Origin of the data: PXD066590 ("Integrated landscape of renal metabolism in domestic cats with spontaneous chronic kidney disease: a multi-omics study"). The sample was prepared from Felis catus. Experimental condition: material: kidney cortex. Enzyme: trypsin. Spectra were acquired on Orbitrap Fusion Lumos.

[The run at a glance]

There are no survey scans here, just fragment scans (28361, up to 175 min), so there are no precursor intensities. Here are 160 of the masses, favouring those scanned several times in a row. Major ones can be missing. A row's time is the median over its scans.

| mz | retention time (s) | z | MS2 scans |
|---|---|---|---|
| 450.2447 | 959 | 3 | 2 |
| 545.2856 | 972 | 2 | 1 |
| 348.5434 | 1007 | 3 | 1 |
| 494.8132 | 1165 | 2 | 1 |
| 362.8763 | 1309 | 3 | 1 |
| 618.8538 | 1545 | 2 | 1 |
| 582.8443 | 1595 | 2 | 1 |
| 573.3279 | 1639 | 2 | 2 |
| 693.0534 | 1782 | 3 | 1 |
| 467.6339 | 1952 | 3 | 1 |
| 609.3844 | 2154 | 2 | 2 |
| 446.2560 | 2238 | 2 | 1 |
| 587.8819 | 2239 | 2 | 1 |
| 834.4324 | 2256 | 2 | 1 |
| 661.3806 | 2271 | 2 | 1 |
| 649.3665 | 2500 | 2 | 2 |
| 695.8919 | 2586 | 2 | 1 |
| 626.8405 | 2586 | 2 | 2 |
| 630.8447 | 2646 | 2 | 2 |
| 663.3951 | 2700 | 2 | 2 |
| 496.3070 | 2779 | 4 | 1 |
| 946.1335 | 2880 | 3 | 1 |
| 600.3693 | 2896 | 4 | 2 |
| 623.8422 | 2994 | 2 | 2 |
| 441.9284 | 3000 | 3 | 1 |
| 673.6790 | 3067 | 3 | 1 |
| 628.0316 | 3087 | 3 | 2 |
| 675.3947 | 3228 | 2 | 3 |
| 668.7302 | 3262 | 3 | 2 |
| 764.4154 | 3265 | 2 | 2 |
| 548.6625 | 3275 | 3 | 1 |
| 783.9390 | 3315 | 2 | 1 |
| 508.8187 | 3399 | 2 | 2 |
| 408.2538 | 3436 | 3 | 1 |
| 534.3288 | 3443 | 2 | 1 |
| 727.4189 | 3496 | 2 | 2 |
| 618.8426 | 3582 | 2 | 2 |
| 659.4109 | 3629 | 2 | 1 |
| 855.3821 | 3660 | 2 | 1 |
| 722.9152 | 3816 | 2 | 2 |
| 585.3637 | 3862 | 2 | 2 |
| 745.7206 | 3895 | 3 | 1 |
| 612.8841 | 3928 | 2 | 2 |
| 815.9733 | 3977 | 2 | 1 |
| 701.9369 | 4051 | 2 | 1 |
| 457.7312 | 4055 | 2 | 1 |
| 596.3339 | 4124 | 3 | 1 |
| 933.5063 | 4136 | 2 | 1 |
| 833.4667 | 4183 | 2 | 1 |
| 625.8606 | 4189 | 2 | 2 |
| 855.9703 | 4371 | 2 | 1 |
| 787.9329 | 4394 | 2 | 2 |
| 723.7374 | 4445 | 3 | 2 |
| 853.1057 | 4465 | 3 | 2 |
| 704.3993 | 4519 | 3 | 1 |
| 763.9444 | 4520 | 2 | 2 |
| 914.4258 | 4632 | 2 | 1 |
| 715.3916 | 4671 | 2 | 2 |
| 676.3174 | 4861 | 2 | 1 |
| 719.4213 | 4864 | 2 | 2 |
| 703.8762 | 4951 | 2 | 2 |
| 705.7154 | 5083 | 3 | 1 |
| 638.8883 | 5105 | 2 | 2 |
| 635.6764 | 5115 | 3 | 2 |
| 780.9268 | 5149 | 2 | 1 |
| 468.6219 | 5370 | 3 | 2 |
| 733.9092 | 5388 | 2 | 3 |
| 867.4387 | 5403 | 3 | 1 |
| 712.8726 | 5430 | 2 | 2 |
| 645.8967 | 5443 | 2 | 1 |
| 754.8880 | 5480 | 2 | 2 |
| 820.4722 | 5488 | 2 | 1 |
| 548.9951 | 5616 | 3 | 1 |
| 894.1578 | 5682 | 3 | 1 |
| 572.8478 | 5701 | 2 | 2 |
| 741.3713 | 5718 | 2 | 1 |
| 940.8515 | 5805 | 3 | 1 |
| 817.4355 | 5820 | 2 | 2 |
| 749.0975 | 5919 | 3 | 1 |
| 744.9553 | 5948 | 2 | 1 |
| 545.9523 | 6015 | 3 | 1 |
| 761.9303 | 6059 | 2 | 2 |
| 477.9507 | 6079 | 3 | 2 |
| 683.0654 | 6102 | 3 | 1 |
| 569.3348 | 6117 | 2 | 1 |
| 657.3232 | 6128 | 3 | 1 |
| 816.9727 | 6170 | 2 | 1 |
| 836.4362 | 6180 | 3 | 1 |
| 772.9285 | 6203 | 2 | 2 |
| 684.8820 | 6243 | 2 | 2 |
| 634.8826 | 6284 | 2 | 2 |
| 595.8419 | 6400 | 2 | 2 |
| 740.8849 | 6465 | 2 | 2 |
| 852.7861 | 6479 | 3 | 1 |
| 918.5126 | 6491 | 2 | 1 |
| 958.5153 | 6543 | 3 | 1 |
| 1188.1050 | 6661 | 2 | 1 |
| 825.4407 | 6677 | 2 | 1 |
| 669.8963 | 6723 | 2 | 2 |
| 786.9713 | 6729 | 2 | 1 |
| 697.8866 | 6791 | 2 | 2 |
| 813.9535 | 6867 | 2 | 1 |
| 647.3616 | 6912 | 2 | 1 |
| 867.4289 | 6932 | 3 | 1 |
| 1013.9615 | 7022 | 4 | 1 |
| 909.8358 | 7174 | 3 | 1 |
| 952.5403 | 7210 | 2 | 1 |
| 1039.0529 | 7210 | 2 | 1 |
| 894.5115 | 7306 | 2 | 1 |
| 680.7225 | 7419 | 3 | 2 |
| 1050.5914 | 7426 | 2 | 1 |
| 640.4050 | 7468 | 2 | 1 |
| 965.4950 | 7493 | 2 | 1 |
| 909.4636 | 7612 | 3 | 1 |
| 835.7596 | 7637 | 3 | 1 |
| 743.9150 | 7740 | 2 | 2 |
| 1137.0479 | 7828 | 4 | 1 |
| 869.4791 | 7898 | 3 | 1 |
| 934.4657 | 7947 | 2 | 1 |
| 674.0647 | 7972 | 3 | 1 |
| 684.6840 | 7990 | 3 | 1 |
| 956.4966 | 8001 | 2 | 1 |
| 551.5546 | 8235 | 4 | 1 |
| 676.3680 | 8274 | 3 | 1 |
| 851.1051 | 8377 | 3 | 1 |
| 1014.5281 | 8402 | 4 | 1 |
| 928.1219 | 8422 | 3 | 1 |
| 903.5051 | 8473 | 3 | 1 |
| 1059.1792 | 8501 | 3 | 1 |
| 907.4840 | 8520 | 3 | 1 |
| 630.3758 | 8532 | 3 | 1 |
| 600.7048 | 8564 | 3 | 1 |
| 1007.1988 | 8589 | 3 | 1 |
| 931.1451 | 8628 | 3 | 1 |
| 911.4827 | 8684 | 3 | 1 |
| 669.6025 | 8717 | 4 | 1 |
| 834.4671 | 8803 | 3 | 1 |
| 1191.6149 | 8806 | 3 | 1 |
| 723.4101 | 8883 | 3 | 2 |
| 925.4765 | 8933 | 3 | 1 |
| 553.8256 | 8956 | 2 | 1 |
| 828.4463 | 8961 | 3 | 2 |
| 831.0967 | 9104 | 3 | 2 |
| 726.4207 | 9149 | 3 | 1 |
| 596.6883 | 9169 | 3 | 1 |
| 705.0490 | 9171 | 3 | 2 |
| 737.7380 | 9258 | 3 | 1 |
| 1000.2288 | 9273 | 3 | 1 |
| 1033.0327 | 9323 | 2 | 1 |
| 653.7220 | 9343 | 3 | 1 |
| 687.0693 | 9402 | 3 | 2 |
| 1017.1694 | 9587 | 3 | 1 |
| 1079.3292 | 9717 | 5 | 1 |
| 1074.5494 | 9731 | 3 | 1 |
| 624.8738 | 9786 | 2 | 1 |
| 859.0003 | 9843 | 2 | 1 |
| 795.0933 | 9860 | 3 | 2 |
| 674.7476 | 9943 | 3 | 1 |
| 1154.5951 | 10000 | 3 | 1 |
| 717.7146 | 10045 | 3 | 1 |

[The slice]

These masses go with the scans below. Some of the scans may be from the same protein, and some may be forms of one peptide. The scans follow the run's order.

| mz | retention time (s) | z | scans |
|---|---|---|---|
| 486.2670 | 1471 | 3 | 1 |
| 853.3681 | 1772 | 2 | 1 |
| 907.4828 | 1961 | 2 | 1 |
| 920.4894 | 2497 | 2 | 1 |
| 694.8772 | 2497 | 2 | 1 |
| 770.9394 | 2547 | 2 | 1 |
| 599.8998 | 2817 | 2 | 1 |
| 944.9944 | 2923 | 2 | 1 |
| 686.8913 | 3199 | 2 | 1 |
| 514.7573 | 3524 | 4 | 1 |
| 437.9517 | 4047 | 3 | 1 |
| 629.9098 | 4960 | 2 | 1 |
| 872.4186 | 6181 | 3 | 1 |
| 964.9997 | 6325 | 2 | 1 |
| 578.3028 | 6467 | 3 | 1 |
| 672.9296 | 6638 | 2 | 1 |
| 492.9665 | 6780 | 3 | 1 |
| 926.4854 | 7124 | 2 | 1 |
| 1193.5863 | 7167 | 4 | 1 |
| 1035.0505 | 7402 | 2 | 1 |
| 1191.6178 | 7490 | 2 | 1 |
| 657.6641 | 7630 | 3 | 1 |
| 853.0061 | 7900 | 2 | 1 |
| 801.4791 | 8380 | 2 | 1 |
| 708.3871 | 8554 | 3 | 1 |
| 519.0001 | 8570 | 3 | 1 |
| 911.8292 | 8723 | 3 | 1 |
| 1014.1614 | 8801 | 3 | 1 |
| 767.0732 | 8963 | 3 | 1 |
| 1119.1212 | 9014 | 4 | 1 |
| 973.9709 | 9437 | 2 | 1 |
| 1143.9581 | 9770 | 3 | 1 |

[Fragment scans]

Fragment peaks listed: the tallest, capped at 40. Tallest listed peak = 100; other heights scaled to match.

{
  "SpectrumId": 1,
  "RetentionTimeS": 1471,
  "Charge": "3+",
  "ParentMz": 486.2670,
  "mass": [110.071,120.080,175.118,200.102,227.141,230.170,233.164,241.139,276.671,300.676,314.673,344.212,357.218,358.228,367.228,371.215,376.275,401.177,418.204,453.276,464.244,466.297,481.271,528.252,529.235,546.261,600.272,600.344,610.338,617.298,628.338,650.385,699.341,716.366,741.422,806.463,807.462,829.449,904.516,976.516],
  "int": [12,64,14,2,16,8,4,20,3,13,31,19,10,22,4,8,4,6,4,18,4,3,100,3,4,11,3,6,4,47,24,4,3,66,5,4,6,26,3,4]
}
Call: [TMT6plex]-NHFIVAQNER
Confidence: 99%
From: Sulfotransferase (SULT1C4, A0ABI7VZS8)
Ions assigned: 110.071 Imm-H, 120.080 Imm-F, 175.118 y1, 200.102 int(AQ), 230.170 tag ion, 241.139 b2²⁺, 314.673 b3²⁺, 344.212 b1, 371.215 b4²⁺, 401.177 y3-NH3, 418.204 y3, 453.276 a2, 464.244 b2-NH3, 481.271 b2, 528.252 y4-H2O, 529.235 y4-NH3, 546.261 y4, 600.272 y5-NH3, 600.344 a3, 617.298 y5, 628.338 b3, 699.341 y6-NH3, 716.366 y6, 741.422 b4, 829.449 y7, 976.516 y8

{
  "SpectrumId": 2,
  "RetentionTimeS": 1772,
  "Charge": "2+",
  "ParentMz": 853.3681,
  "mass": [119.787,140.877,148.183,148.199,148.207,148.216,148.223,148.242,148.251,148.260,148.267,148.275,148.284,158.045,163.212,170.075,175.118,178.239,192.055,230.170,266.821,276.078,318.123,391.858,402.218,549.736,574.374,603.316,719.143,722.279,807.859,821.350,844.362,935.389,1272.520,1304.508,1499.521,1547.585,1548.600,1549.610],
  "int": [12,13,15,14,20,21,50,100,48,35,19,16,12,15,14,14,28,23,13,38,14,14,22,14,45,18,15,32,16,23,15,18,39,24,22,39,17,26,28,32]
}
Call: [TMT6plex]-GDC[Carbamidomethyl]C[Carbamidomethyl]VNYSSVC[Carbamidomethyl]R
Confidence: 99%
From: SMB domain-containing protein (ENPP1, A0ABI7XJ54)
Ions assigned: 175.118 y1, 230.170 tag ion, 318.123 y2-NH3, 402.218 b2, 722.279 b4, 821.350 b5, 844.362 precursor-H2O²⁺, 935.389 b6, 1272.520 b9, 1304.508 y10

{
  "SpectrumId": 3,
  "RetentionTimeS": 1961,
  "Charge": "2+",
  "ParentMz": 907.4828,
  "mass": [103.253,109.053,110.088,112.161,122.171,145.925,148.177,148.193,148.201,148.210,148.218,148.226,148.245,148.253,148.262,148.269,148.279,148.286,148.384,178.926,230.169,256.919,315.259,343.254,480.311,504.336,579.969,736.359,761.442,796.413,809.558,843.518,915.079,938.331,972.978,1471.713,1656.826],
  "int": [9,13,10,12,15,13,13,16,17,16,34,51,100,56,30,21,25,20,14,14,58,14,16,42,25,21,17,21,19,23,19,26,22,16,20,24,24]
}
Call: [TMT6plex]-LHGSGDQEAWQK[TMT6plex]
Confidence: 90%
From: Cytosol aminopeptidase (LAP3, A0ABI7ZFA4)
Ions assigned: 230.169 tag ion, 315.259 a1, 343.254 b1, 480.311 b2, 504.336 y2, 736.359 y11²⁺, 761.442 y4, 796.413 b6, 1471.713 y11

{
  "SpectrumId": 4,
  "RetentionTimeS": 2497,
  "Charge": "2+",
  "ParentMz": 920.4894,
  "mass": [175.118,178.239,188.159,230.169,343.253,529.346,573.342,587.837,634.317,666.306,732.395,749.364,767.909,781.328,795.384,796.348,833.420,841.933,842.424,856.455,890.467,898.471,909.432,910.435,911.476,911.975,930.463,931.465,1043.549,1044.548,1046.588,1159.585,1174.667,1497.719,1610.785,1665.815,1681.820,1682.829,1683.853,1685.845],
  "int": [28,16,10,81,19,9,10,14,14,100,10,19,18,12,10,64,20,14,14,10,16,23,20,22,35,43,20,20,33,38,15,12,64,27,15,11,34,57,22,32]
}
Call: [TMT6plex]-LTEK[TMT6plex]EDTGMAMR
Confidence: 99%
From: Protein-glutamine gamma-glutamyltransferase 2 (TGM2, A0ABI7XZM1)
Ions assigned: 175.118 y1, 230.169 tag ion, 343.253 b1, 573.342 b3, 587.837 b6²⁺, 634.317 y9²⁺, 666.306 y6, 732.395 b9²⁺, 749.364 y11²⁺, 767.909 b10²⁺, 781.328 y7, 911.476 precursor-H2O²⁺, 911.975 precursor-NH3²⁺, 1174.667 b6, 1497.719 y11

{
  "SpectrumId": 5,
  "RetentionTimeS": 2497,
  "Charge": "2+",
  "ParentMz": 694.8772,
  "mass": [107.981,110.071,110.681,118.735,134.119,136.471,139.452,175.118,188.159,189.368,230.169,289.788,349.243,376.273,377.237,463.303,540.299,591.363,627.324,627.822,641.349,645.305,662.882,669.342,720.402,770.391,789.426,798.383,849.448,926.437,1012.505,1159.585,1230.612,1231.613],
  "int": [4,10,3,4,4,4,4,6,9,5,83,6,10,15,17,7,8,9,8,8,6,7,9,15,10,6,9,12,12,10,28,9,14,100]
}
Call: [TMT6plex]-FYEEQSK[TMT6plex]
Confidence: 99%
From: Angiotensin-converting enzyme 2 (ACE2, Q56H28)
Ions assigned: 230.169 tag ion, 349.243 a1, 376.273 y1, 377.237 b1, 463.303 y2, 540.299 b2, 591.363 y3, 641.349 a3, 669.342 b3, 720.402 y4, 770.391 a4, 798.383 b4, 849.448 y5, 926.437 b5, 1012.505 y6

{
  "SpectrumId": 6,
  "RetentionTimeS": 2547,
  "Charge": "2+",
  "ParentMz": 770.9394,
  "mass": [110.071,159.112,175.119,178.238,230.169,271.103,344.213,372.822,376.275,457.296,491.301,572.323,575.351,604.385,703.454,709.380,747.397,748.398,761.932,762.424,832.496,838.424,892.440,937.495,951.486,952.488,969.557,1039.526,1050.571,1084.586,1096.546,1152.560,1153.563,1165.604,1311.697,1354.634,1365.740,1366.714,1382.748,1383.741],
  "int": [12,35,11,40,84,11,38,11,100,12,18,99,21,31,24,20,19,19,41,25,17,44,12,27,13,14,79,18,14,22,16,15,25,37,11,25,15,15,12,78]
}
Call: [TMT6plex]-NLDHEVLDK[TMT6plex]
Confidence: 99%
From: Sulfotransferase (SULT1C4, A0ABI7VZS8)
Ions assigned: 110.071 Imm-H, 230.169 tag ion, 344.213 b1, 376.275 y1, 457.296 b2, 491.301 y2, 572.323 b3, 604.385 y3, 703.454 y4, 709.380 b4, 761.932 precursor-H2O²⁺, 762.424 precursor-NH3²⁺, 832.496 y5, 838.424 b5, 937.495 b6, 969.557 y6, 1050.571 b7, 1084.586 y7, 1165.604 b8

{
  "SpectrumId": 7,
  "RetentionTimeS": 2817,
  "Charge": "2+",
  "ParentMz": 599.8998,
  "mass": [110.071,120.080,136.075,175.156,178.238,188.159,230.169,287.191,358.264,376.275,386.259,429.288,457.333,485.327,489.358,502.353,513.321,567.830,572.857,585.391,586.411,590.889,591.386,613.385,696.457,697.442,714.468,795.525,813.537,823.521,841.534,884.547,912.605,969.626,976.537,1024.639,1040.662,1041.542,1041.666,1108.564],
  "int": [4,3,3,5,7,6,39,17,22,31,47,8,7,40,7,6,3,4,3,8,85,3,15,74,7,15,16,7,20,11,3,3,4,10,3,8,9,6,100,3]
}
Call: [TMT6plex]-GVVQPLK[TMT6plex]
Confidence: 99%
From: Fatty acid synthase (FASN, A0ABI7YDG3)
Ions assigned: 230.169 tag ion, 287.191 b1, 358.264 a2, 376.275 y1, 386.259 b2, 457.333 a3, 485.327 b3, 489.358 y2, 585.391 a4, 586.411 y3, 590.889 precursor-H2O²⁺, 591.386 precursor-NH3²⁺, 613.385 b4, 696.457 y4-H2O, 697.442 y4-NH3, 714.468 y4, 795.525 a6, 813.537 y5, 823.521 b6, 912.605 y6

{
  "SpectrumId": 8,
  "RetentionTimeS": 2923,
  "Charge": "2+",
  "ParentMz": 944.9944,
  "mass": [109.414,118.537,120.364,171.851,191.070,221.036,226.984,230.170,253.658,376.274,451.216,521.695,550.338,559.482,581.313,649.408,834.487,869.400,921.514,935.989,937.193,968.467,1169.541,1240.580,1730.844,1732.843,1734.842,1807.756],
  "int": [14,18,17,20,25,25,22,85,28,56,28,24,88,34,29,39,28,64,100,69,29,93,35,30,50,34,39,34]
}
Call: [TMT6plex]-SYTC[Carbamidomethyl]QVSNAVSSK[TMT6plex]
Confidence: 99%
From: Ig-like domain-containing protein (CD48, A0ABI7XTJ8)
Ions assigned: 230.170 tag ion, 376.274 y1, 550.338 y3, 581.313 b3, 649.408 y4, 834.487 y6, 869.400 b5, 921.514 y7, 935.989 precursor-H2O²⁺, 968.467 b6, 1169.541 b8, 1240.580 b9

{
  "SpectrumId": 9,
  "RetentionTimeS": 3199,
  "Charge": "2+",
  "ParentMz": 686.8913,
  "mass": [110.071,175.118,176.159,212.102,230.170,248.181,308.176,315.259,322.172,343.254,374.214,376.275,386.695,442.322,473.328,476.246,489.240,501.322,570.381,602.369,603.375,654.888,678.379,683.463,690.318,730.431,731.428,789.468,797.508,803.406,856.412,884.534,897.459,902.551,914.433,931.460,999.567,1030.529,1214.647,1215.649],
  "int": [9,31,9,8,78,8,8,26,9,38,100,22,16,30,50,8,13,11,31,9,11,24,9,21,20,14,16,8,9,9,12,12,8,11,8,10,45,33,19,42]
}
Call: [TMT6plex]-IVQIGGSN[Deamidated]AQR
Confidence: 99%
From: Tetratricopeptide repeat protein 38 (TTC38, A0ABI8A2M0)
Ions assigned: 175.118 y1, 230.170 tag ion, 315.259 a1, 343.254 b1, 374.214 y3, 442.322 b2, 489.240 y4, 570.381 b3, 678.379 precursor-NH3²⁺, 683.463 b4, 690.318 y7, 797.508 b6, 803.406 y8, 884.534 b7, 914.433 y9-NH3, 931.460 y9, 999.567 b8, 1030.529 y10

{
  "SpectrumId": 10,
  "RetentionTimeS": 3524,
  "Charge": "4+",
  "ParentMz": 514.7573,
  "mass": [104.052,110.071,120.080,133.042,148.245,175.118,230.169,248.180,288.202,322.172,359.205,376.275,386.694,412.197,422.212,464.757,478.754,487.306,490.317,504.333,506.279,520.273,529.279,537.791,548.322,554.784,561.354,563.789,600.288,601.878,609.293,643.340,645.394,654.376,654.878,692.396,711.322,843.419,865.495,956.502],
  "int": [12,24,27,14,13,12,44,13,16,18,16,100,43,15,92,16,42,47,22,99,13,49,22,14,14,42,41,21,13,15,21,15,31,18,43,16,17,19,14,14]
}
Call: [TMT6plex]-EFHEAITC[Carbamidomethyl]M[Oxidation]GMQK[TMT6plex]
Confidence: 98%
From: Alpha-1-acid glycoprotein (ORM1, A0ABI7WZE4)
Ions assigned: 104.052 Imm-M, 110.071 Imm-H, 120.080 Imm-F, 133.042 Imm-C(cam), 230.169 tag ion, 322.172 b3²⁺, 376.275 y1, 386.694 b4²⁺, 422.212 b5²⁺, 478.754 b6²⁺, 487.306 y2-NH3, 504.333 y2, 506.279 b2, 520.273 b7-H2O²⁺, 529.279 b7²⁺, 600.288 b8-H2O²⁺, 609.293 b8²⁺, 643.340 b3, 692.396 y4, 711.322 b10²⁺, 843.419 b5, 956.502 b6

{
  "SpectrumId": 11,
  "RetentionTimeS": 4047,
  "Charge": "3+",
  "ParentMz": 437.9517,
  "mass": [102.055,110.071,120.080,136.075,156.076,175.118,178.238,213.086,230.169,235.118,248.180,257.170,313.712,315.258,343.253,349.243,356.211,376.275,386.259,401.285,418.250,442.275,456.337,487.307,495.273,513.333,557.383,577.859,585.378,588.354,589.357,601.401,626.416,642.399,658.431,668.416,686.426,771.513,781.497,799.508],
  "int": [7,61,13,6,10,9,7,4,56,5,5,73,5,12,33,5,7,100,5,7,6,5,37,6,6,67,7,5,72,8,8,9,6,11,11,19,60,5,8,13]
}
Call: [TMT6plex]-ILETLHK[TMT6plex]
Confidence: 50%
Alternatives: [TMT6plex]-LLETLHK[TMT6plex] (prob. 50%)
The sequence fits with Ile and with Leu.
From: phytanoyl-CoA dioxygenase (PHYH, A0ABI7XLN2)
Ions assigned for the leading candidate: 102.055 Imm-E, 110.071 Imm-H, 230.169 tag ion, 257.170 y2²⁺, 313.712 y3²⁺, 315.258 a1, 343.253 b1, 376.275 y1, 456.337 b2, 513.333 y2, 557.383 a3, 585.378 b3, 626.416 y3, 658.431 a4, 668.416 b4-H2O, 686.426 b4, 771.513 a5, 781.497 b5-H2O, 799.508 b5

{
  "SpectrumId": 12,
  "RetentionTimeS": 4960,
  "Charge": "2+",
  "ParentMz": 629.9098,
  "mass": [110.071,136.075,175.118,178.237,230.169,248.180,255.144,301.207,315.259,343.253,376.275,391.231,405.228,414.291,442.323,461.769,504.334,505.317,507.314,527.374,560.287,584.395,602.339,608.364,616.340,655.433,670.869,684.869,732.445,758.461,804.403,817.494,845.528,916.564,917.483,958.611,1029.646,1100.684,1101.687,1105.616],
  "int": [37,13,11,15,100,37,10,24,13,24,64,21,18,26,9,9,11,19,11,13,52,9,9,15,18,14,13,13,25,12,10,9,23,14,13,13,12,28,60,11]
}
Call: [TMT6plex]-AILGAVEK[TMT6plex]
Confidence: 75%
Alternatives: [TMT6plex]-LALLNEK[TMT6plex] (prob. 20%)
More than one sequence is compatible with the scan.
From: Single-pass membrane protein with coiled-coil domains 3 (SMCO3, A0ABI7ZVH3), if the peptide is right
Ions assigned for the leading candidate: 230.169 tag ion, 301.207 b1, 376.275 y1, 414.291 b2, 505.317 y2, 527.374 b3, 584.395 b4, 655.433 b5, 732.445 y5, 845.528 y6, 958.611 y7

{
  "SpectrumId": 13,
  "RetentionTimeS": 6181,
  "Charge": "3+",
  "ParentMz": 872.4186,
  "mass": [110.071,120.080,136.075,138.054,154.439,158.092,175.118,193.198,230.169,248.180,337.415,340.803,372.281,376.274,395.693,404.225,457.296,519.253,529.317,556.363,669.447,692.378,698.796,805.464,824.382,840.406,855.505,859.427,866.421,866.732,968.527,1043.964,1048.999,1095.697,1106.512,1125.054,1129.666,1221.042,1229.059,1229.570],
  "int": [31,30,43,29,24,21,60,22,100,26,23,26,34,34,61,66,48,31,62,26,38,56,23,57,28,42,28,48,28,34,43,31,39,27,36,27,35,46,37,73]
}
Call: [TMT6plex]-GLEYLYFNVHDEDRDDQTR isolated at M+1
Confidence: 85%
Alternatives: [TMT6plex]-GLEYLYFN[Deamidated]VHDEDRDDQTR (prob. 5%)
A deamidated peptide is hard to tell from a heavier isotope of the unmodified one.
From: Dynein light intermediate chain (DYNC1LI1, A0ABI7WZB2)
Ions assigned for the leading candidate: 110.071 Imm-H, 120.080 Imm-F, 136.075 Imm-Y, 158.092 y1-NH3, 175.118 y1, 230.169 tag ion, 372.281 a2, 395.693 y6²⁺, 404.225 y3, 519.253 y4, 529.317 b3, 692.378 b4, 805.464 b5, 968.527 b6

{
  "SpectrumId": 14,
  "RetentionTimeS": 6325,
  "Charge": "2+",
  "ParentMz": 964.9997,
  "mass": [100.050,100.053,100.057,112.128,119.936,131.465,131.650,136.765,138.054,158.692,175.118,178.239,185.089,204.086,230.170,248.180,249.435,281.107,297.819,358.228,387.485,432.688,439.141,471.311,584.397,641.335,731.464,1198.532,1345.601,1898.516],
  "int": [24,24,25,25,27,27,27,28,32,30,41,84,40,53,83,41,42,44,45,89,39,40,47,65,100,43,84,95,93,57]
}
Call: [TMT6plex]-QLLFPSEEDSGAGPPR
Confidence: 90%
From: Rho guanine nucleotide exchange factor 1 (ARHGEF1, A0ABI7ZHQ3)
Ions assigned: 175.118 y1, 185.089 int(PS), 230.170 tag ion, 358.228 b1, 471.311 b2, 584.397 b3, 641.335 y7, 731.464 b4, 1198.532 y12, 1345.601 y13

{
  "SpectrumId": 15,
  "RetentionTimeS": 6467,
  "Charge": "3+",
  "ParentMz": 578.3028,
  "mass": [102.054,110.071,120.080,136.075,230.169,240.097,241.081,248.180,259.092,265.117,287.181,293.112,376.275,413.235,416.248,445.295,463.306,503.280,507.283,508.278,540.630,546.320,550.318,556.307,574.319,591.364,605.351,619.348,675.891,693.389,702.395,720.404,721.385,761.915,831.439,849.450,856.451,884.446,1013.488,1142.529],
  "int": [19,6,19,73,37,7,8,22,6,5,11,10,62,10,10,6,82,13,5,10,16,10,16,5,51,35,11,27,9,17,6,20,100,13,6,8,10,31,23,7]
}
Compared with scan 5, the neutral mass is about 344.15 Da heavier. Shared peaks include that scan's y1, y2, y3, y4 and y5. Moved by the same mass: scan 5's b1 to 721.385 (b4 here), b2 to 884.446 (b5 here), b3 to 1013.488 (b6 here), b4 to 1142.529 (b7 here).
Call: [TMT6plex]-WSAFYEEQSK[TMT6plex]
Confidence: 99%
From: Angiotensin-converting enzyme 2 (ACE2, Q56H28)
Ions assigned: 102.054 Imm-E, 120.080 Imm-F, 136.075 Imm-Y, 230.169 tag ion, 241.081 int(EE-H2O), 259.092 int(EE), 265.117 int(YE-CO), 287.181 y3-H2O²⁺, 293.112 int(YE), 376.275 y1, 416.248 b1, 445.295 y2-H2O, 463.306 y2, 503.280 b2, 546.320 a3, 556.307 b3-H2O, 574.319 b3, 591.364 y3, 693.389 a4, 702.395 y4-H2O, 720.404 y4, 721.385 b4, 831.439 y5-H2O, 849.450 y5, 856.451 a5, 884.446 b5, 1013.488 b6, 1142.529 b7

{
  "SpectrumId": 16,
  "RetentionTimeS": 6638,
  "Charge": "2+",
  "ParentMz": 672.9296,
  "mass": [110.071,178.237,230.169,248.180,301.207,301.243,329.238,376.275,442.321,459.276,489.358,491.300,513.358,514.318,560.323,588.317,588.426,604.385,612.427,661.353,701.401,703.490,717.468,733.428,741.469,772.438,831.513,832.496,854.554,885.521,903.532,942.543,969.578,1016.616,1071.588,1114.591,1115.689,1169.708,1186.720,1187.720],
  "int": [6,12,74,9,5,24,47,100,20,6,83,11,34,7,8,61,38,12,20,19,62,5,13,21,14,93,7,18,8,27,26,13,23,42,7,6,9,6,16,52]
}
Call: [TMT6plex]-VIAVELDK[TMT6plex]
Confidence: 99%
From: Peroxisomal bifunctional enzyme (EHHADH, A0ABI8A615)
Ions assigned: 230.169 tag ion, 301.243 a1, 329.238 b1, 376.275 y1, 442.321 b2, 491.300 y2, 513.358 b3, 604.385 y3, 612.427 b4, 733.428 y4, 741.469 b5, 832.496 y5, 854.554 b6, 885.521 y6-H2O, 903.532 y6, 969.578 b7, 1016.616 y7

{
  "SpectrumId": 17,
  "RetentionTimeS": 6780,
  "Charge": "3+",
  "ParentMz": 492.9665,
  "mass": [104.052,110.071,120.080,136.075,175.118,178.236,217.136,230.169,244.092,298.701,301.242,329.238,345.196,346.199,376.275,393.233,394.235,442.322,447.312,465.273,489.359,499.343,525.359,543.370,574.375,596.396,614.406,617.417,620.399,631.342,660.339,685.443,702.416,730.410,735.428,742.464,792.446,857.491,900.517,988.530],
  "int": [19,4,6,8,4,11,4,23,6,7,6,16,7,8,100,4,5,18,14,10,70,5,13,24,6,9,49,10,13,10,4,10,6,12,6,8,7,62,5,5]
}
Call: [TMT6plex]-VLQEMASLK[TMT6plex]
Confidence: 75%
From: RNA helicase (DHX57, A0ABI7YMY1), if the peptide is right
Ions assigned: 104.052 Imm-M, 230.169 tag ion, 301.242 a1, 329.238 b1, 376.275 y1, 442.322 b2, 489.359 y2, 988.530 b7

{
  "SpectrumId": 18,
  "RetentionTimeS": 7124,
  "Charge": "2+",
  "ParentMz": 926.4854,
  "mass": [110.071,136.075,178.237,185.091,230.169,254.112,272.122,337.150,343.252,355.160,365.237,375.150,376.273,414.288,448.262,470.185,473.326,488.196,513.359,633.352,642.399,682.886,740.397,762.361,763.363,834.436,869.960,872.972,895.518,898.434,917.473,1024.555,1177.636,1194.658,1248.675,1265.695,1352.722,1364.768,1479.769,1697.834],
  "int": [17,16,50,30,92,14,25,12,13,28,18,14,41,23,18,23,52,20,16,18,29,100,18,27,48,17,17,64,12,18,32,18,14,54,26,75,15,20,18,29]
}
Call: [Acetyl]-AASTDVAGLEESFRK[TMT6plex]
Confidence: 99%
From: Tubulin polymerization-promoting protein family member 3 (TPPP3, A0ABI7W862)
Ions assigned: 185.091 b2, 230.169 tag ion, 254.112 b3-H2O, 272.122 b3, 355.160 b4-H2O, 375.150 int(ASTD), 376.273 y1, 470.185 b5-H2O, 488.196 b5, 633.352 y9²⁺, 682.886 y10²⁺, 740.397 y11²⁺, 834.436 y13²⁺, 869.960 y14²⁺, 895.518 y5, 917.473 precursor-H2O²⁺, 1024.555 y6, 1177.636 y8-NH3, 1194.658 y8, 1248.675 y9-NH3, 1265.695 y9, 1364.768 y10

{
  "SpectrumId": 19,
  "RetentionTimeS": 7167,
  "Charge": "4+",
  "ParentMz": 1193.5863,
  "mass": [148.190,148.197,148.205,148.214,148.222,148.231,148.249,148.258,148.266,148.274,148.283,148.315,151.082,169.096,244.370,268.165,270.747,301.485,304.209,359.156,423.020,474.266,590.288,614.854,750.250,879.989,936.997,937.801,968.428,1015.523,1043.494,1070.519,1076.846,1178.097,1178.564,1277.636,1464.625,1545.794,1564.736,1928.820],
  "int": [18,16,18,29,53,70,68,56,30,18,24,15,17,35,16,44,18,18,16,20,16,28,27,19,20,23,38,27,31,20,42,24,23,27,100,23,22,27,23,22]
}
Call: [TMT6plex]-RSDGK[TMT6plex]PEQATVEDTGPPEVNEDDSDVPAVVPLSEYDAVER isolated at M+1
Confidence: 25%
Alternatives: [TMT6plex]-RSDGK[TMT6plex]PEQATVEDTGPPEVN[Deamidated]EDDSDVPAVVPLSEYDAVER (prob. 5%); [TMT6plex]-RSDGK[TMT6plex]PEQ[Deamidated]ATVEDTGPPEVNEDDSDVPAVVPLSEYDAVER (prob. 5%)
From: A kinase-anchoring proteins AKAP-5 and AKAP-12 calmodulin (CaM)-binding domain-containing protein (AKAP12, A0ABI7Y1Y1), if the peptide is right
Ions assigned for the leading candidate: 474.266 y4, 614.854 b7²⁺, 968.428 y8, 1015.523 b15²⁺, 1178.564 y10, 1277.636 y11

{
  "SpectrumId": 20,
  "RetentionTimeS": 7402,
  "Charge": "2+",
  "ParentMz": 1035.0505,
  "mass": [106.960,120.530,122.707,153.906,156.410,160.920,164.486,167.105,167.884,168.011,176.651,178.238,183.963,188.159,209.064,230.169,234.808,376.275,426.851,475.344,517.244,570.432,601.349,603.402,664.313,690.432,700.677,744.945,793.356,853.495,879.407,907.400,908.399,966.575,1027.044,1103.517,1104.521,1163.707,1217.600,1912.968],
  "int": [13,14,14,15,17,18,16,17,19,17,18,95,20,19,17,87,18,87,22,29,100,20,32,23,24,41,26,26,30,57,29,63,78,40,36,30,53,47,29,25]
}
Call: [TMT6plex]-DGDFENPVLYSGAVK[TMT6plex]
Confidence: 99%
From: Endoplasmic reticulum resident protein 29 (ERP29, A0ABI8AEB0)
Ions assigned: 230.169 tag ion, 376.275 y1, 475.344 y2, 517.244 b3, 603.402 y4, 664.313 b4, 690.432 y5, 793.356 b5, 853.495 y6, 879.407 a6, 907.400 b6, 966.575 y7, 1103.517 b8

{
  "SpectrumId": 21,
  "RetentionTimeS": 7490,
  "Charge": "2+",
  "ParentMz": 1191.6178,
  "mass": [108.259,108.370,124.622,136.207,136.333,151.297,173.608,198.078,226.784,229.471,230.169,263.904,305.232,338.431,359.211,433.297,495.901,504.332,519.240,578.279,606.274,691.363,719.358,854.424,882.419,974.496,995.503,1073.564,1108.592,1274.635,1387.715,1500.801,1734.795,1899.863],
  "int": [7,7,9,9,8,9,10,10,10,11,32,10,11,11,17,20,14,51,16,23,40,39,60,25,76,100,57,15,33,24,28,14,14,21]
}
Call: [TMT6plex]-EC[Carbamidomethyl]SIYLIGGSVPEEDAGK[TMT6plex]
Confidence: 99%
From: Omega-amidase NIT2 (NIT2, A0ABI7X8I0)
Ions assigned: 230.169 tag ion, 359.211 b1, 433.297 y2, 504.332 y3, 519.240 b2, 578.279 a3, 606.274 b3, 691.363 a4, 719.358 b4, 854.424 a5, 882.419 b5, 974.496 y7, 995.503 b6, 1073.564 y8, 1108.592 b7, 1274.635 y11, 1387.715 y12, 1500.801 y13

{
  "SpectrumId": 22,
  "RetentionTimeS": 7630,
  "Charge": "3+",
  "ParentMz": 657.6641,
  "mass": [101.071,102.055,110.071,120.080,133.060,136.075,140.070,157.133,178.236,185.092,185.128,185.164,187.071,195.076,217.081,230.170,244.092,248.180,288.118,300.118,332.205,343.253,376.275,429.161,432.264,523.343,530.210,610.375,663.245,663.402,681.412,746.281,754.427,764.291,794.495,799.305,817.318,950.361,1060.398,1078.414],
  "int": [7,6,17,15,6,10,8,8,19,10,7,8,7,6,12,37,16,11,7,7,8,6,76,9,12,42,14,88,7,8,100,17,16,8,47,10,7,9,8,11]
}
Call: ETTDTDTADQVIASFK[TMT6plex]
Confidence: 99%
From: Actinin alpha 4 (ACTN4, A0ABI8AA22)
Ions assigned: 101.071 Imm-Q, 102.055 a1, 120.080 Imm-F, 157.133 int(IA-CO), 185.128 int(IA), 187.071 int(AD), 217.081 int(TD), 230.170 tag ion, 244.092 int(DQ), 288.118 int(DTA), 332.205 y4-H2O²⁺, 376.275 y1, 429.161 b4-H2O, 523.343 y2, 530.210 b5-H2O, 610.375 y3, 663.245 b6, 663.402 y4-H2O, 681.412 y4, 746.281 b7-H2O, 764.291 b7, 794.495 y5, 817.318 b8-H2O, 950.361 b9, 1060.398 b10-H2O, 1078.414 b10

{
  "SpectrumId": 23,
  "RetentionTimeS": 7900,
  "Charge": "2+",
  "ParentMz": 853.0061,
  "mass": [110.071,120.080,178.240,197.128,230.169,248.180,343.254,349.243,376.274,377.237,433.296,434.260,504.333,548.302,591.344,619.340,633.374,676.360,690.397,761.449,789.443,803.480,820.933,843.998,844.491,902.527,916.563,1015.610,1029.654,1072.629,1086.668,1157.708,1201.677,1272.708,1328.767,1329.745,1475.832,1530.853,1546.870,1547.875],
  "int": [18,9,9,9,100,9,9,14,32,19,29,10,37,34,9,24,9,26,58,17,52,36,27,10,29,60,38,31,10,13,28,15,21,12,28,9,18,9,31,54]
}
Call: [TMT6plex]-FGNAGLLLGEAGK[TMT6plex]
Confidence: 99%
From: Very long-chain specific acyl-CoA dehydrogenase, mitochondrial (ACADVL, A0ABI7XMS7)
Ions assigned: 120.080 Imm-F, 230.169 tag ion, 349.243 a1, 376.274 y1, 377.237 b1, 433.296 y2, 434.260 b2, 504.333 y3, 548.302 b3, 591.344 a4, 619.340 b4, 633.374 y4, 676.360 b5, 690.397 y5, 761.449 a6, 789.443 b6, 803.480 y6, 843.998 precursor-H2O²⁺, 844.491 precursor-NH3²⁺, 902.527 b7, 916.563 y7, 1015.610 b8, 1029.654 y8, 1072.629 b9, 1086.668 y9, 1157.708 y10, 1201.677 b10, 1272.708 b11, 1328.767 y12

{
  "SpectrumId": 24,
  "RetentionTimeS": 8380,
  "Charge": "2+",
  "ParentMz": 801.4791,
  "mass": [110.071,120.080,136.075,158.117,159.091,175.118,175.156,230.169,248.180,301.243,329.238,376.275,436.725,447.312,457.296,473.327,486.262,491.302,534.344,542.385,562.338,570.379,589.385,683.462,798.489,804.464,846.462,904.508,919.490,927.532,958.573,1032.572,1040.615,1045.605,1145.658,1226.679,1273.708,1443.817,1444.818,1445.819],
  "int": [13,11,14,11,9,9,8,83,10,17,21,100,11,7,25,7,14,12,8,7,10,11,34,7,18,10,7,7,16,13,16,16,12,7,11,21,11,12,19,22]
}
Call: [TMT6plex]-VQILDELADK[TMT6plex]
Confidence: 99%
From: Endophilin-A2 (SH3GL1, A0ABI8AR65)
Ions assigned: 230.169 tag ion, 301.243 a1, 329.238 b1, 376.275 y1, 457.296 b2, 491.302 y2, 542.385 a3, 562.338 y3, 570.379 b3, 683.462 b4, 798.489 b5, 804.464 y5, 919.490 y6, 927.532 b6, 1032.572 y7, 1040.615 b7, 1145.658 y8, 1226.679 b9, 1273.708 y9

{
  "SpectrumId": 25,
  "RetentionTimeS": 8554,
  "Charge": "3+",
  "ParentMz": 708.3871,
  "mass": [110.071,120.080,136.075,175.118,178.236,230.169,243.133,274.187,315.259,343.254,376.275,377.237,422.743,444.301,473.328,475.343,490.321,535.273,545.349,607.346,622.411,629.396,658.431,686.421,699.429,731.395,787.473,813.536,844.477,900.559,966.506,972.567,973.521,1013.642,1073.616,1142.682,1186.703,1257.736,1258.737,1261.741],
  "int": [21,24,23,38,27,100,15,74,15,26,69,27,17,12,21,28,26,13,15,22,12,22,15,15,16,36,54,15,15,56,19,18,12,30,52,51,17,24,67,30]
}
Call: [TMT6plex]-M[Oxidation]GTPVLEALGDGDFVK[TMT6plex]
Confidence: 99%
From: Phosphoenolpyruvate carboxykinase, cytosolic [GTP] (PCK1, A0ABI7WKA3)
Ions assigned: 120.080 Imm-F, 230.169 tag ion, 376.275 y1, 475.343 y2, 535.273 b3, 622.411 y3, 731.395 b5, 844.477 b6, 966.506 y7, 973.521 b7
Probably mixed in: [TMT6plex]-LTTLELLEVR/2 at m/z 708.44, with 175.118 y1, 274.187 y2, 444.301 b2, 545.349 b3, 629.396 y5, 658.431 b4, 787.473 b5, 900.559 b6, 972.567 y8, 1013.642 b7, 1073.616 y9, 1142.682 b8

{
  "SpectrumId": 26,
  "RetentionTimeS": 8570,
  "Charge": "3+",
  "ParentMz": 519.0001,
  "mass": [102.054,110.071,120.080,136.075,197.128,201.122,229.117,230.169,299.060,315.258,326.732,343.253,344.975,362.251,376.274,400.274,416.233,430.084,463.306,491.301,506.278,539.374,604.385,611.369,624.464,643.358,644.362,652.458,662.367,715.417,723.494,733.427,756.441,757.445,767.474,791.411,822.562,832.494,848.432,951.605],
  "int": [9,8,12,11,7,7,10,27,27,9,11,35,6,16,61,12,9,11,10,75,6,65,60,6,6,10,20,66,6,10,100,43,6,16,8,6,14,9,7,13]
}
Relative to scan 16, the neutral mass is about 210.13 Da heavier. Shared peaks include scan 16's y1, y2, y3, y4 and y5. Shifted by that mass: scan 16's b1 to 539.374 (b3 here), b2 to 652.458 (b4 here), b3 to 723.494 (b5 here), b4 to 822.562 (b6 here), b5 to 951.605 (b7 here).
Call: [TMT6plex]-IPVIAVELDK[TMT6plex]
Confidence: 99%
From: Peroxisomal bifunctional enzyme (EHHADH, A0ABI8A615)
Ions assigned: 102.054 Imm-E, 197.128 int(PV), 201.122 int(VE-CO), 229.117 int(VE), 230.169 tag ion, 315.258 a1, 343.253 b1, 376.274 y1, 491.301 y2, 539.374 b3, 604.385 y3, 624.464 a4, 652.458 b4, 715.417 y4-H2O, 723.494 b5, 733.427 y4, 822.562 b6, 832.494 y5, 951.605 b7

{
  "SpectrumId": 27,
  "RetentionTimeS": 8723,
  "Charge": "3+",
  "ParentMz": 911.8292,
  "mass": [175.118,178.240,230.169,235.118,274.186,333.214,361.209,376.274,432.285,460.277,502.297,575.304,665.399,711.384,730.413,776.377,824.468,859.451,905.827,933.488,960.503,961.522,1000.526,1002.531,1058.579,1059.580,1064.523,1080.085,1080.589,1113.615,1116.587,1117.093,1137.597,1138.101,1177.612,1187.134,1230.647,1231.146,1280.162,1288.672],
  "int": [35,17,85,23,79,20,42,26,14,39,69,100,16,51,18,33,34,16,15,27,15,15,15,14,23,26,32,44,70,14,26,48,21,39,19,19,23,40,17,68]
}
Call: [TMT6plex]-MVN[Deamidated]SNLASVEELK[TMT6plex]EIDVEVR
Confidence: 98%
From: Pyruvate dehydrogenase E1 component subunit alpha (PDHA1, A0ABI7VXP2)
Ions assigned: 175.118 y1, 230.169 tag ion, 274.186 y2, 333.214 a1, 361.209 b1, 432.285 a2, 460.277 b2, 502.297 y4, 575.304 b3, 665.399 y9²⁺, 730.413 y6, 776.377 b5, 859.451 y7, 905.827 precursor-H2O³⁺, 960.503 b7, 961.522 b7 isotope, 1002.531 b14²⁺, 1080.085 y17²⁺, 1080.589 y17²⁺ isotope, 1116.587 b16²⁺, 1117.093 b16²⁺ isotope, 1137.597 y18²⁺, 1138.101 y18²⁺ isotope, 1187.134 y19²⁺, 1230.647 b18²⁺, 1231.146 b18²⁺ isotope

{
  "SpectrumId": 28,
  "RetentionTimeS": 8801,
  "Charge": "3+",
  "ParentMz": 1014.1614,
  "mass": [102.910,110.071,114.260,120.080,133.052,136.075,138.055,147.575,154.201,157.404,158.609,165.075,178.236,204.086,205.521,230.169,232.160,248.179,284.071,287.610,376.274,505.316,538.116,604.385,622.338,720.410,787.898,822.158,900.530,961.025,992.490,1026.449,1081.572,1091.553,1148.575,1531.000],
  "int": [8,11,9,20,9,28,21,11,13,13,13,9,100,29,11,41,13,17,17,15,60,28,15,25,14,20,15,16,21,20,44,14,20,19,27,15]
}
Call: [TMT6plex]-IMQSSSEVGYDAM[Oxidation]LGDFVNM[Oxidation]VEK[TMT6plex]
Confidence: 90%
From: 60 kDa heat shock protein, mitochondrial (A0ABI7YC12)
Ions assigned: 120.080 Imm-F, 136.075 Imm-Y, 230.169 tag ion, 376.274 y1, 505.316 y2, 604.385 y3, 900.530 y6-CH4SO, 992.490 b7, 1091.553 b8, 1148.575 b9

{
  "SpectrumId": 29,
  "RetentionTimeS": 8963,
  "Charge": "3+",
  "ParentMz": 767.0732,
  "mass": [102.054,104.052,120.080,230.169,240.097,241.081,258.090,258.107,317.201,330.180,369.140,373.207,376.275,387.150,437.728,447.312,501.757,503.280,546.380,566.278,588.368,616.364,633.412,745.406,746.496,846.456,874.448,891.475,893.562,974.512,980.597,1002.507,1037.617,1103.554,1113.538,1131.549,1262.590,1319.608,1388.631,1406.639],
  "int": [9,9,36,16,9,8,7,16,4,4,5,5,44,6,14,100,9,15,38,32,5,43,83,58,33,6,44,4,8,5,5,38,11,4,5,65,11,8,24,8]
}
Call: [TMT6plex]-SWIEEQEMGSFLSVAK[TMT6plex]
Confidence: 99%
From: Cytosol aminopeptidase (LAP3, A0ABI7ZFA4)
Ions assigned: 102.054 Imm-E, 104.052 Imm-M, 120.080 Imm-F, 230.169 tag ion, 240.097 int(EQ-H2O), 258.107 int(EQ), 317.201 b1, 369.140 int(EEQ-H2O), 376.275 y1, 387.150 int(EEQ), 447.312 y2, 503.280 b2, 546.380 y3, 588.368 a3, 616.364 b3, 633.412 y4, 745.406 b4, 746.496 y5, 846.456 a5, 874.448 b5, 893.562 y6, 974.512 a6, 980.597 y7, 1002.507 b6, 1037.617 y8, 1103.554 a7, 1113.538 b7-H2O, 1131.549 b7, 1262.590 b8, 1319.608 b9, 1388.631 b10-H2O, 1406.639 b10

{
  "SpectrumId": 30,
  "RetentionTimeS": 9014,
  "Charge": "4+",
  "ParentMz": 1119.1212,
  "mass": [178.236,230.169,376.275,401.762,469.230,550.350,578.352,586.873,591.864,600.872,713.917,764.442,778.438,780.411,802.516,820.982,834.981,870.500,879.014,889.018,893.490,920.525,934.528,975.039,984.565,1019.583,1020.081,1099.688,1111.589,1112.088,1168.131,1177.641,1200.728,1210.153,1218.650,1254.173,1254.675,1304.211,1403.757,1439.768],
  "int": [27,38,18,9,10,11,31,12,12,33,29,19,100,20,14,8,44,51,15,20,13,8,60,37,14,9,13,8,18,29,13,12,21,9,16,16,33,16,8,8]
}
Call: [TMT6plex]-QSK[TMT6plex]PVTTPEEIAQVATISAN[Deamidated]GDK[TMT6plex]EIGNIISDAMK[TMT6plex]
Confidence: 99%
From: 60 kDa heat shock protein, mitochondrial (A0ABI7YC12)
Ions assigned: 230.169 tag ion, 376.275 y1, 401.762 b3²⁺, 469.230 int(PEEI), 550.350 b6²⁺, 578.352 y3, 591.864 b7-H2O²⁺, 600.872 b7²⁺, 713.917 b9²⁺, 778.438 b10²⁺, 780.411 y5, 802.516 b3, 834.981 b11²⁺, 870.500 b12²⁺, 889.018 y12²⁺, 893.490 y6, 934.528 b13²⁺, 975.039 y14²⁺, 1019.583 b15²⁺, 1020.081 b15²⁺ isotope, 1099.688 b6, 1111.589 y17²⁺, 1112.088 y17²⁺ isotope, 1168.131 y18²⁺, 1177.641 y9, 1200.728 b7, 1218.650 y19²⁺, 1254.173 y20²⁺, 1254.675 b20-NH3²⁺

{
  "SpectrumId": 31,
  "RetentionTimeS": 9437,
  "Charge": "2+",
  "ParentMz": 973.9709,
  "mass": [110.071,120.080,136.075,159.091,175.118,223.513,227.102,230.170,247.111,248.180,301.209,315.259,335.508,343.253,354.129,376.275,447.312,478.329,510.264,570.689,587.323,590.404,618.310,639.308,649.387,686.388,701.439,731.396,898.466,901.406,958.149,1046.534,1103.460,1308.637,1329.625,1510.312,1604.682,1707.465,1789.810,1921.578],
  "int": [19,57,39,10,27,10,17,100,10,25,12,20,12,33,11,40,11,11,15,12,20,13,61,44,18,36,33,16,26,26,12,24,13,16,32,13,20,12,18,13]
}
Call: [TMT6plex]-IC[Carbamidomethyl]DLLSDFDEFSTR
Confidence: 99%
From: Adenylosuccinate synthetase (ADSS1, A0ABI7XJI9)
Ions assigned: 120.080 Imm-F, 175.118 y1, 230.170 tag ion, 315.259 a1, 343.253 b1, 510.264 y4, 618.310 b3, 639.308 y5, 731.396 b4, 901.406 y7, 1046.534 b7, 1103.460 y9, 1308.637 b9, 1329.625 y11, 1604.682 y13

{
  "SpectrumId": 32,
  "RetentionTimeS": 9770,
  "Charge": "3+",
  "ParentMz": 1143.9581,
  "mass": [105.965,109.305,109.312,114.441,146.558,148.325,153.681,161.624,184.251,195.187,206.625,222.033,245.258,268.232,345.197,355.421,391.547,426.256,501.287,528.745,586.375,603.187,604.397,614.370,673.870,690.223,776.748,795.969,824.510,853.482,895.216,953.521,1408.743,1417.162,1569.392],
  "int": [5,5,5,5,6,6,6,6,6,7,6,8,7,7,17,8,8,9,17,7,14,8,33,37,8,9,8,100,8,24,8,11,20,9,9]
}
Call: [TMT6plex]-DVGLPLC[Carbamidomethyl]QALVEAEN[Deamidated]GNPDRVVELLLPIR
Confidence: 40%
From: Tetratricopeptide repeat protein 38 (TTC38, A0ABI8A2M0), if the peptide is right
Ions assigned: 345.197 b1, 426.256 b2-H2O, 501.287 b3, 586.375 a4, 604.397 y10²⁺, 614.370 b4, 795.969 y14²⁺, 824.510 b6, 853.482 y15²⁺, 953.521 y17²⁺, 1408.743 y25²⁺

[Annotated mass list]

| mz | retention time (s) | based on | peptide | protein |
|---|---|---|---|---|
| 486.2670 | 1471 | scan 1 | [TMT6plex]-NHFIVAQNER | SULT1C4 |
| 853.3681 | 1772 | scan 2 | [TMT6plex]-GDC[Carbamidomethyl]C[Carbamidomethyl]VNYSSVC[Carbamidomethyl]R | ENPP1 |
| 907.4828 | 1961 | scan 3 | [TMT6plex]-LHGSGDQEAWQK[TMT6plex] | LAP3 |
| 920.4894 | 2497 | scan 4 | [TMT6plex]-LTEK[TMT6plex]EDTGMAMR | TGM2 |
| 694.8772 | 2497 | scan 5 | [TMT6plex]-FYEEQSK[TMT6plex] | ACE2 |
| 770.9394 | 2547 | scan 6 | [TMT6plex]-NLDHEVLDK[TMT6plex] | SULT1C4 |
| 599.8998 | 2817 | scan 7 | [TMT6plex]-GVVQPLK[TMT6plex] | FASN |
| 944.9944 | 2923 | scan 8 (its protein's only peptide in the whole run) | [TMT6plex]-SYTC[Carbamidomethyl]QVSNAVSSK[TMT6plex] | CD48 (rests on one peptide) |
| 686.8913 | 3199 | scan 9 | [TMT6plex]-IVQIGGSN[Deamidated]AQR | TTC38 |
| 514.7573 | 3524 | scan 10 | [TMT6plex]-EFHEAITC[Carbamidomethyl]M[Oxidation]GMQK[TMT6plex] | ORM1 |
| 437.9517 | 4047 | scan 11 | [TMT6plex]-ILETLHK[TMT6plex] (I or L uncertain) | PHYH |
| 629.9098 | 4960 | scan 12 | [TMT6plex]-AILGAVEK[TMT6plex] (uncertain) | SMCO3, if the peptide is right |
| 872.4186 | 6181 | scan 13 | [TMT6plex]-GLEYLYFNVHDEDRDDQTR isolated at M+1 | DYNC1LI1 |
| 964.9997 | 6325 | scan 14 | [TMT6plex]-QLLFPSEEDSGAGPPR | ARHGEF1 |
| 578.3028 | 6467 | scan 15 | [TMT6plex]-WSAFYEEQSK[TMT6plex] | ACE2 |
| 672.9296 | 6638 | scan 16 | [TMT6plex]-VIAVELDK[TMT6plex] | EHHADH |
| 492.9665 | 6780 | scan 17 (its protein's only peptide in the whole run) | [TMT6plex]-VLQEMASLK[TMT6plex] (uncertain) | DHX57, if the peptide is right (rests on one peptide) |
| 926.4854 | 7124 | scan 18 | [Acetyl]-AASTDVAGLEESFRK[TMT6plex] | TPPP3 |
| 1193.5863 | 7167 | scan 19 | [TMT6plex]-RSDGK[TMT6plex]PEQATVEDTGPPEVNEDDSDVPAVVPLSEYDAVER isolated at M+1 (only a guess) | AKAP12, if the peptide is right |
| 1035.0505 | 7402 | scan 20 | [TMT6plex]-DGDFENPVLYSGAVK[TMT6plex] | ERP29 |
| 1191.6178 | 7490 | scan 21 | [TMT6plex]-EC[Carbamidomethyl]SIYLIGGSVPEEDAGK[TMT6plex] | NIT2 |
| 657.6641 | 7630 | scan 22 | ETTDTDTADQVIASFK[TMT6plex] | ACTN4 |
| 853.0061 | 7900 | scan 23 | [TMT6plex]-FGNAGLLLGEAGK[TMT6plex] | ACADVL |
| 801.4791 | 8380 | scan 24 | [TMT6plex]-VQILDELADK[TMT6plex] | SH3GL1 |
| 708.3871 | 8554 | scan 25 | [TMT6plex]-M[Oxidation]GTPVLEALGDGDFVK[TMT6plex] | PCK1 |
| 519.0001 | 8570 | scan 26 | [TMT6plex]-IPVIAVELDK[TMT6plex] | EHHADH |
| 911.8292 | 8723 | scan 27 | [TMT6plex]-MVN[Deamidated]SNLASVEELK[TMT6plex]EIDVEVR | PDHA1 |
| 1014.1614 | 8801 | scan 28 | [TMT6plex]-IMQSSSEVGYDAM[Oxidation]LGDFVNM[Oxidation]VEK[TMT6plex] | 60 kDa heat shock protein, mitochondrial (A0ABI7YC12) |
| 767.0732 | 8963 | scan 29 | [TMT6plex]-SWIEEQEMGSFLSVAK[TMT6plex] | LAP3 |
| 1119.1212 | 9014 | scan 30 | [TMT6plex]-QSK[TMT6plex]PVTTPEEIAQVATISAN[Deamidated]GDK[TMT6plex]EIGNIISDAMK[TMT6plex] | 60 kDa heat shock protein, mitochondrial (A0ABI7YC12) |
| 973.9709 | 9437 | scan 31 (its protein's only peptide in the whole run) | [TMT6plex]-IC[Carbamidomethyl]DLLSDFDEFSTR | ADSS1 (rests on one peptide) |
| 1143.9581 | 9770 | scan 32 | [TMT6plex]-DVGLPLC[Carbamidomethyl]QALVEAEN[Deamidated]GNPDRVVELLLPIR (only a guess) | TTC38, if the peptide is right |

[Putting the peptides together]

- Scans 1 and 6: 2 peptides of Sulfotransferase (SULT1C4, A0ABI7VZS8). These scans cover residues 221-229 and 273-282 of its 303 residues.
- Scans 3 and 29: 2 peptides of Cytosol aminopeptidase (LAP3, A0ABI7ZFA4). These scans cover residues 177-188 and 238-253 of its 519 residues.
- Scans 5 and 15: 2 peptides of Angiotensin-converting enzyme 2 (ACE2, Q56H28). These scans cover residues 69-78 of its 805 residues.
- Scans 16 and 26: 2 peptides of Peroxisomal bifunctional enzyme (EHHADH, A0ABI8A615). These scans cover residues 404-413 of its 806 residues.
- Scans 28 and 30: 2 peptides of 60 kDa heat shock protein, mitochondrial (A0ABI7YC12). These scans cover residues 158-191 and 484-506 of its 563 residues.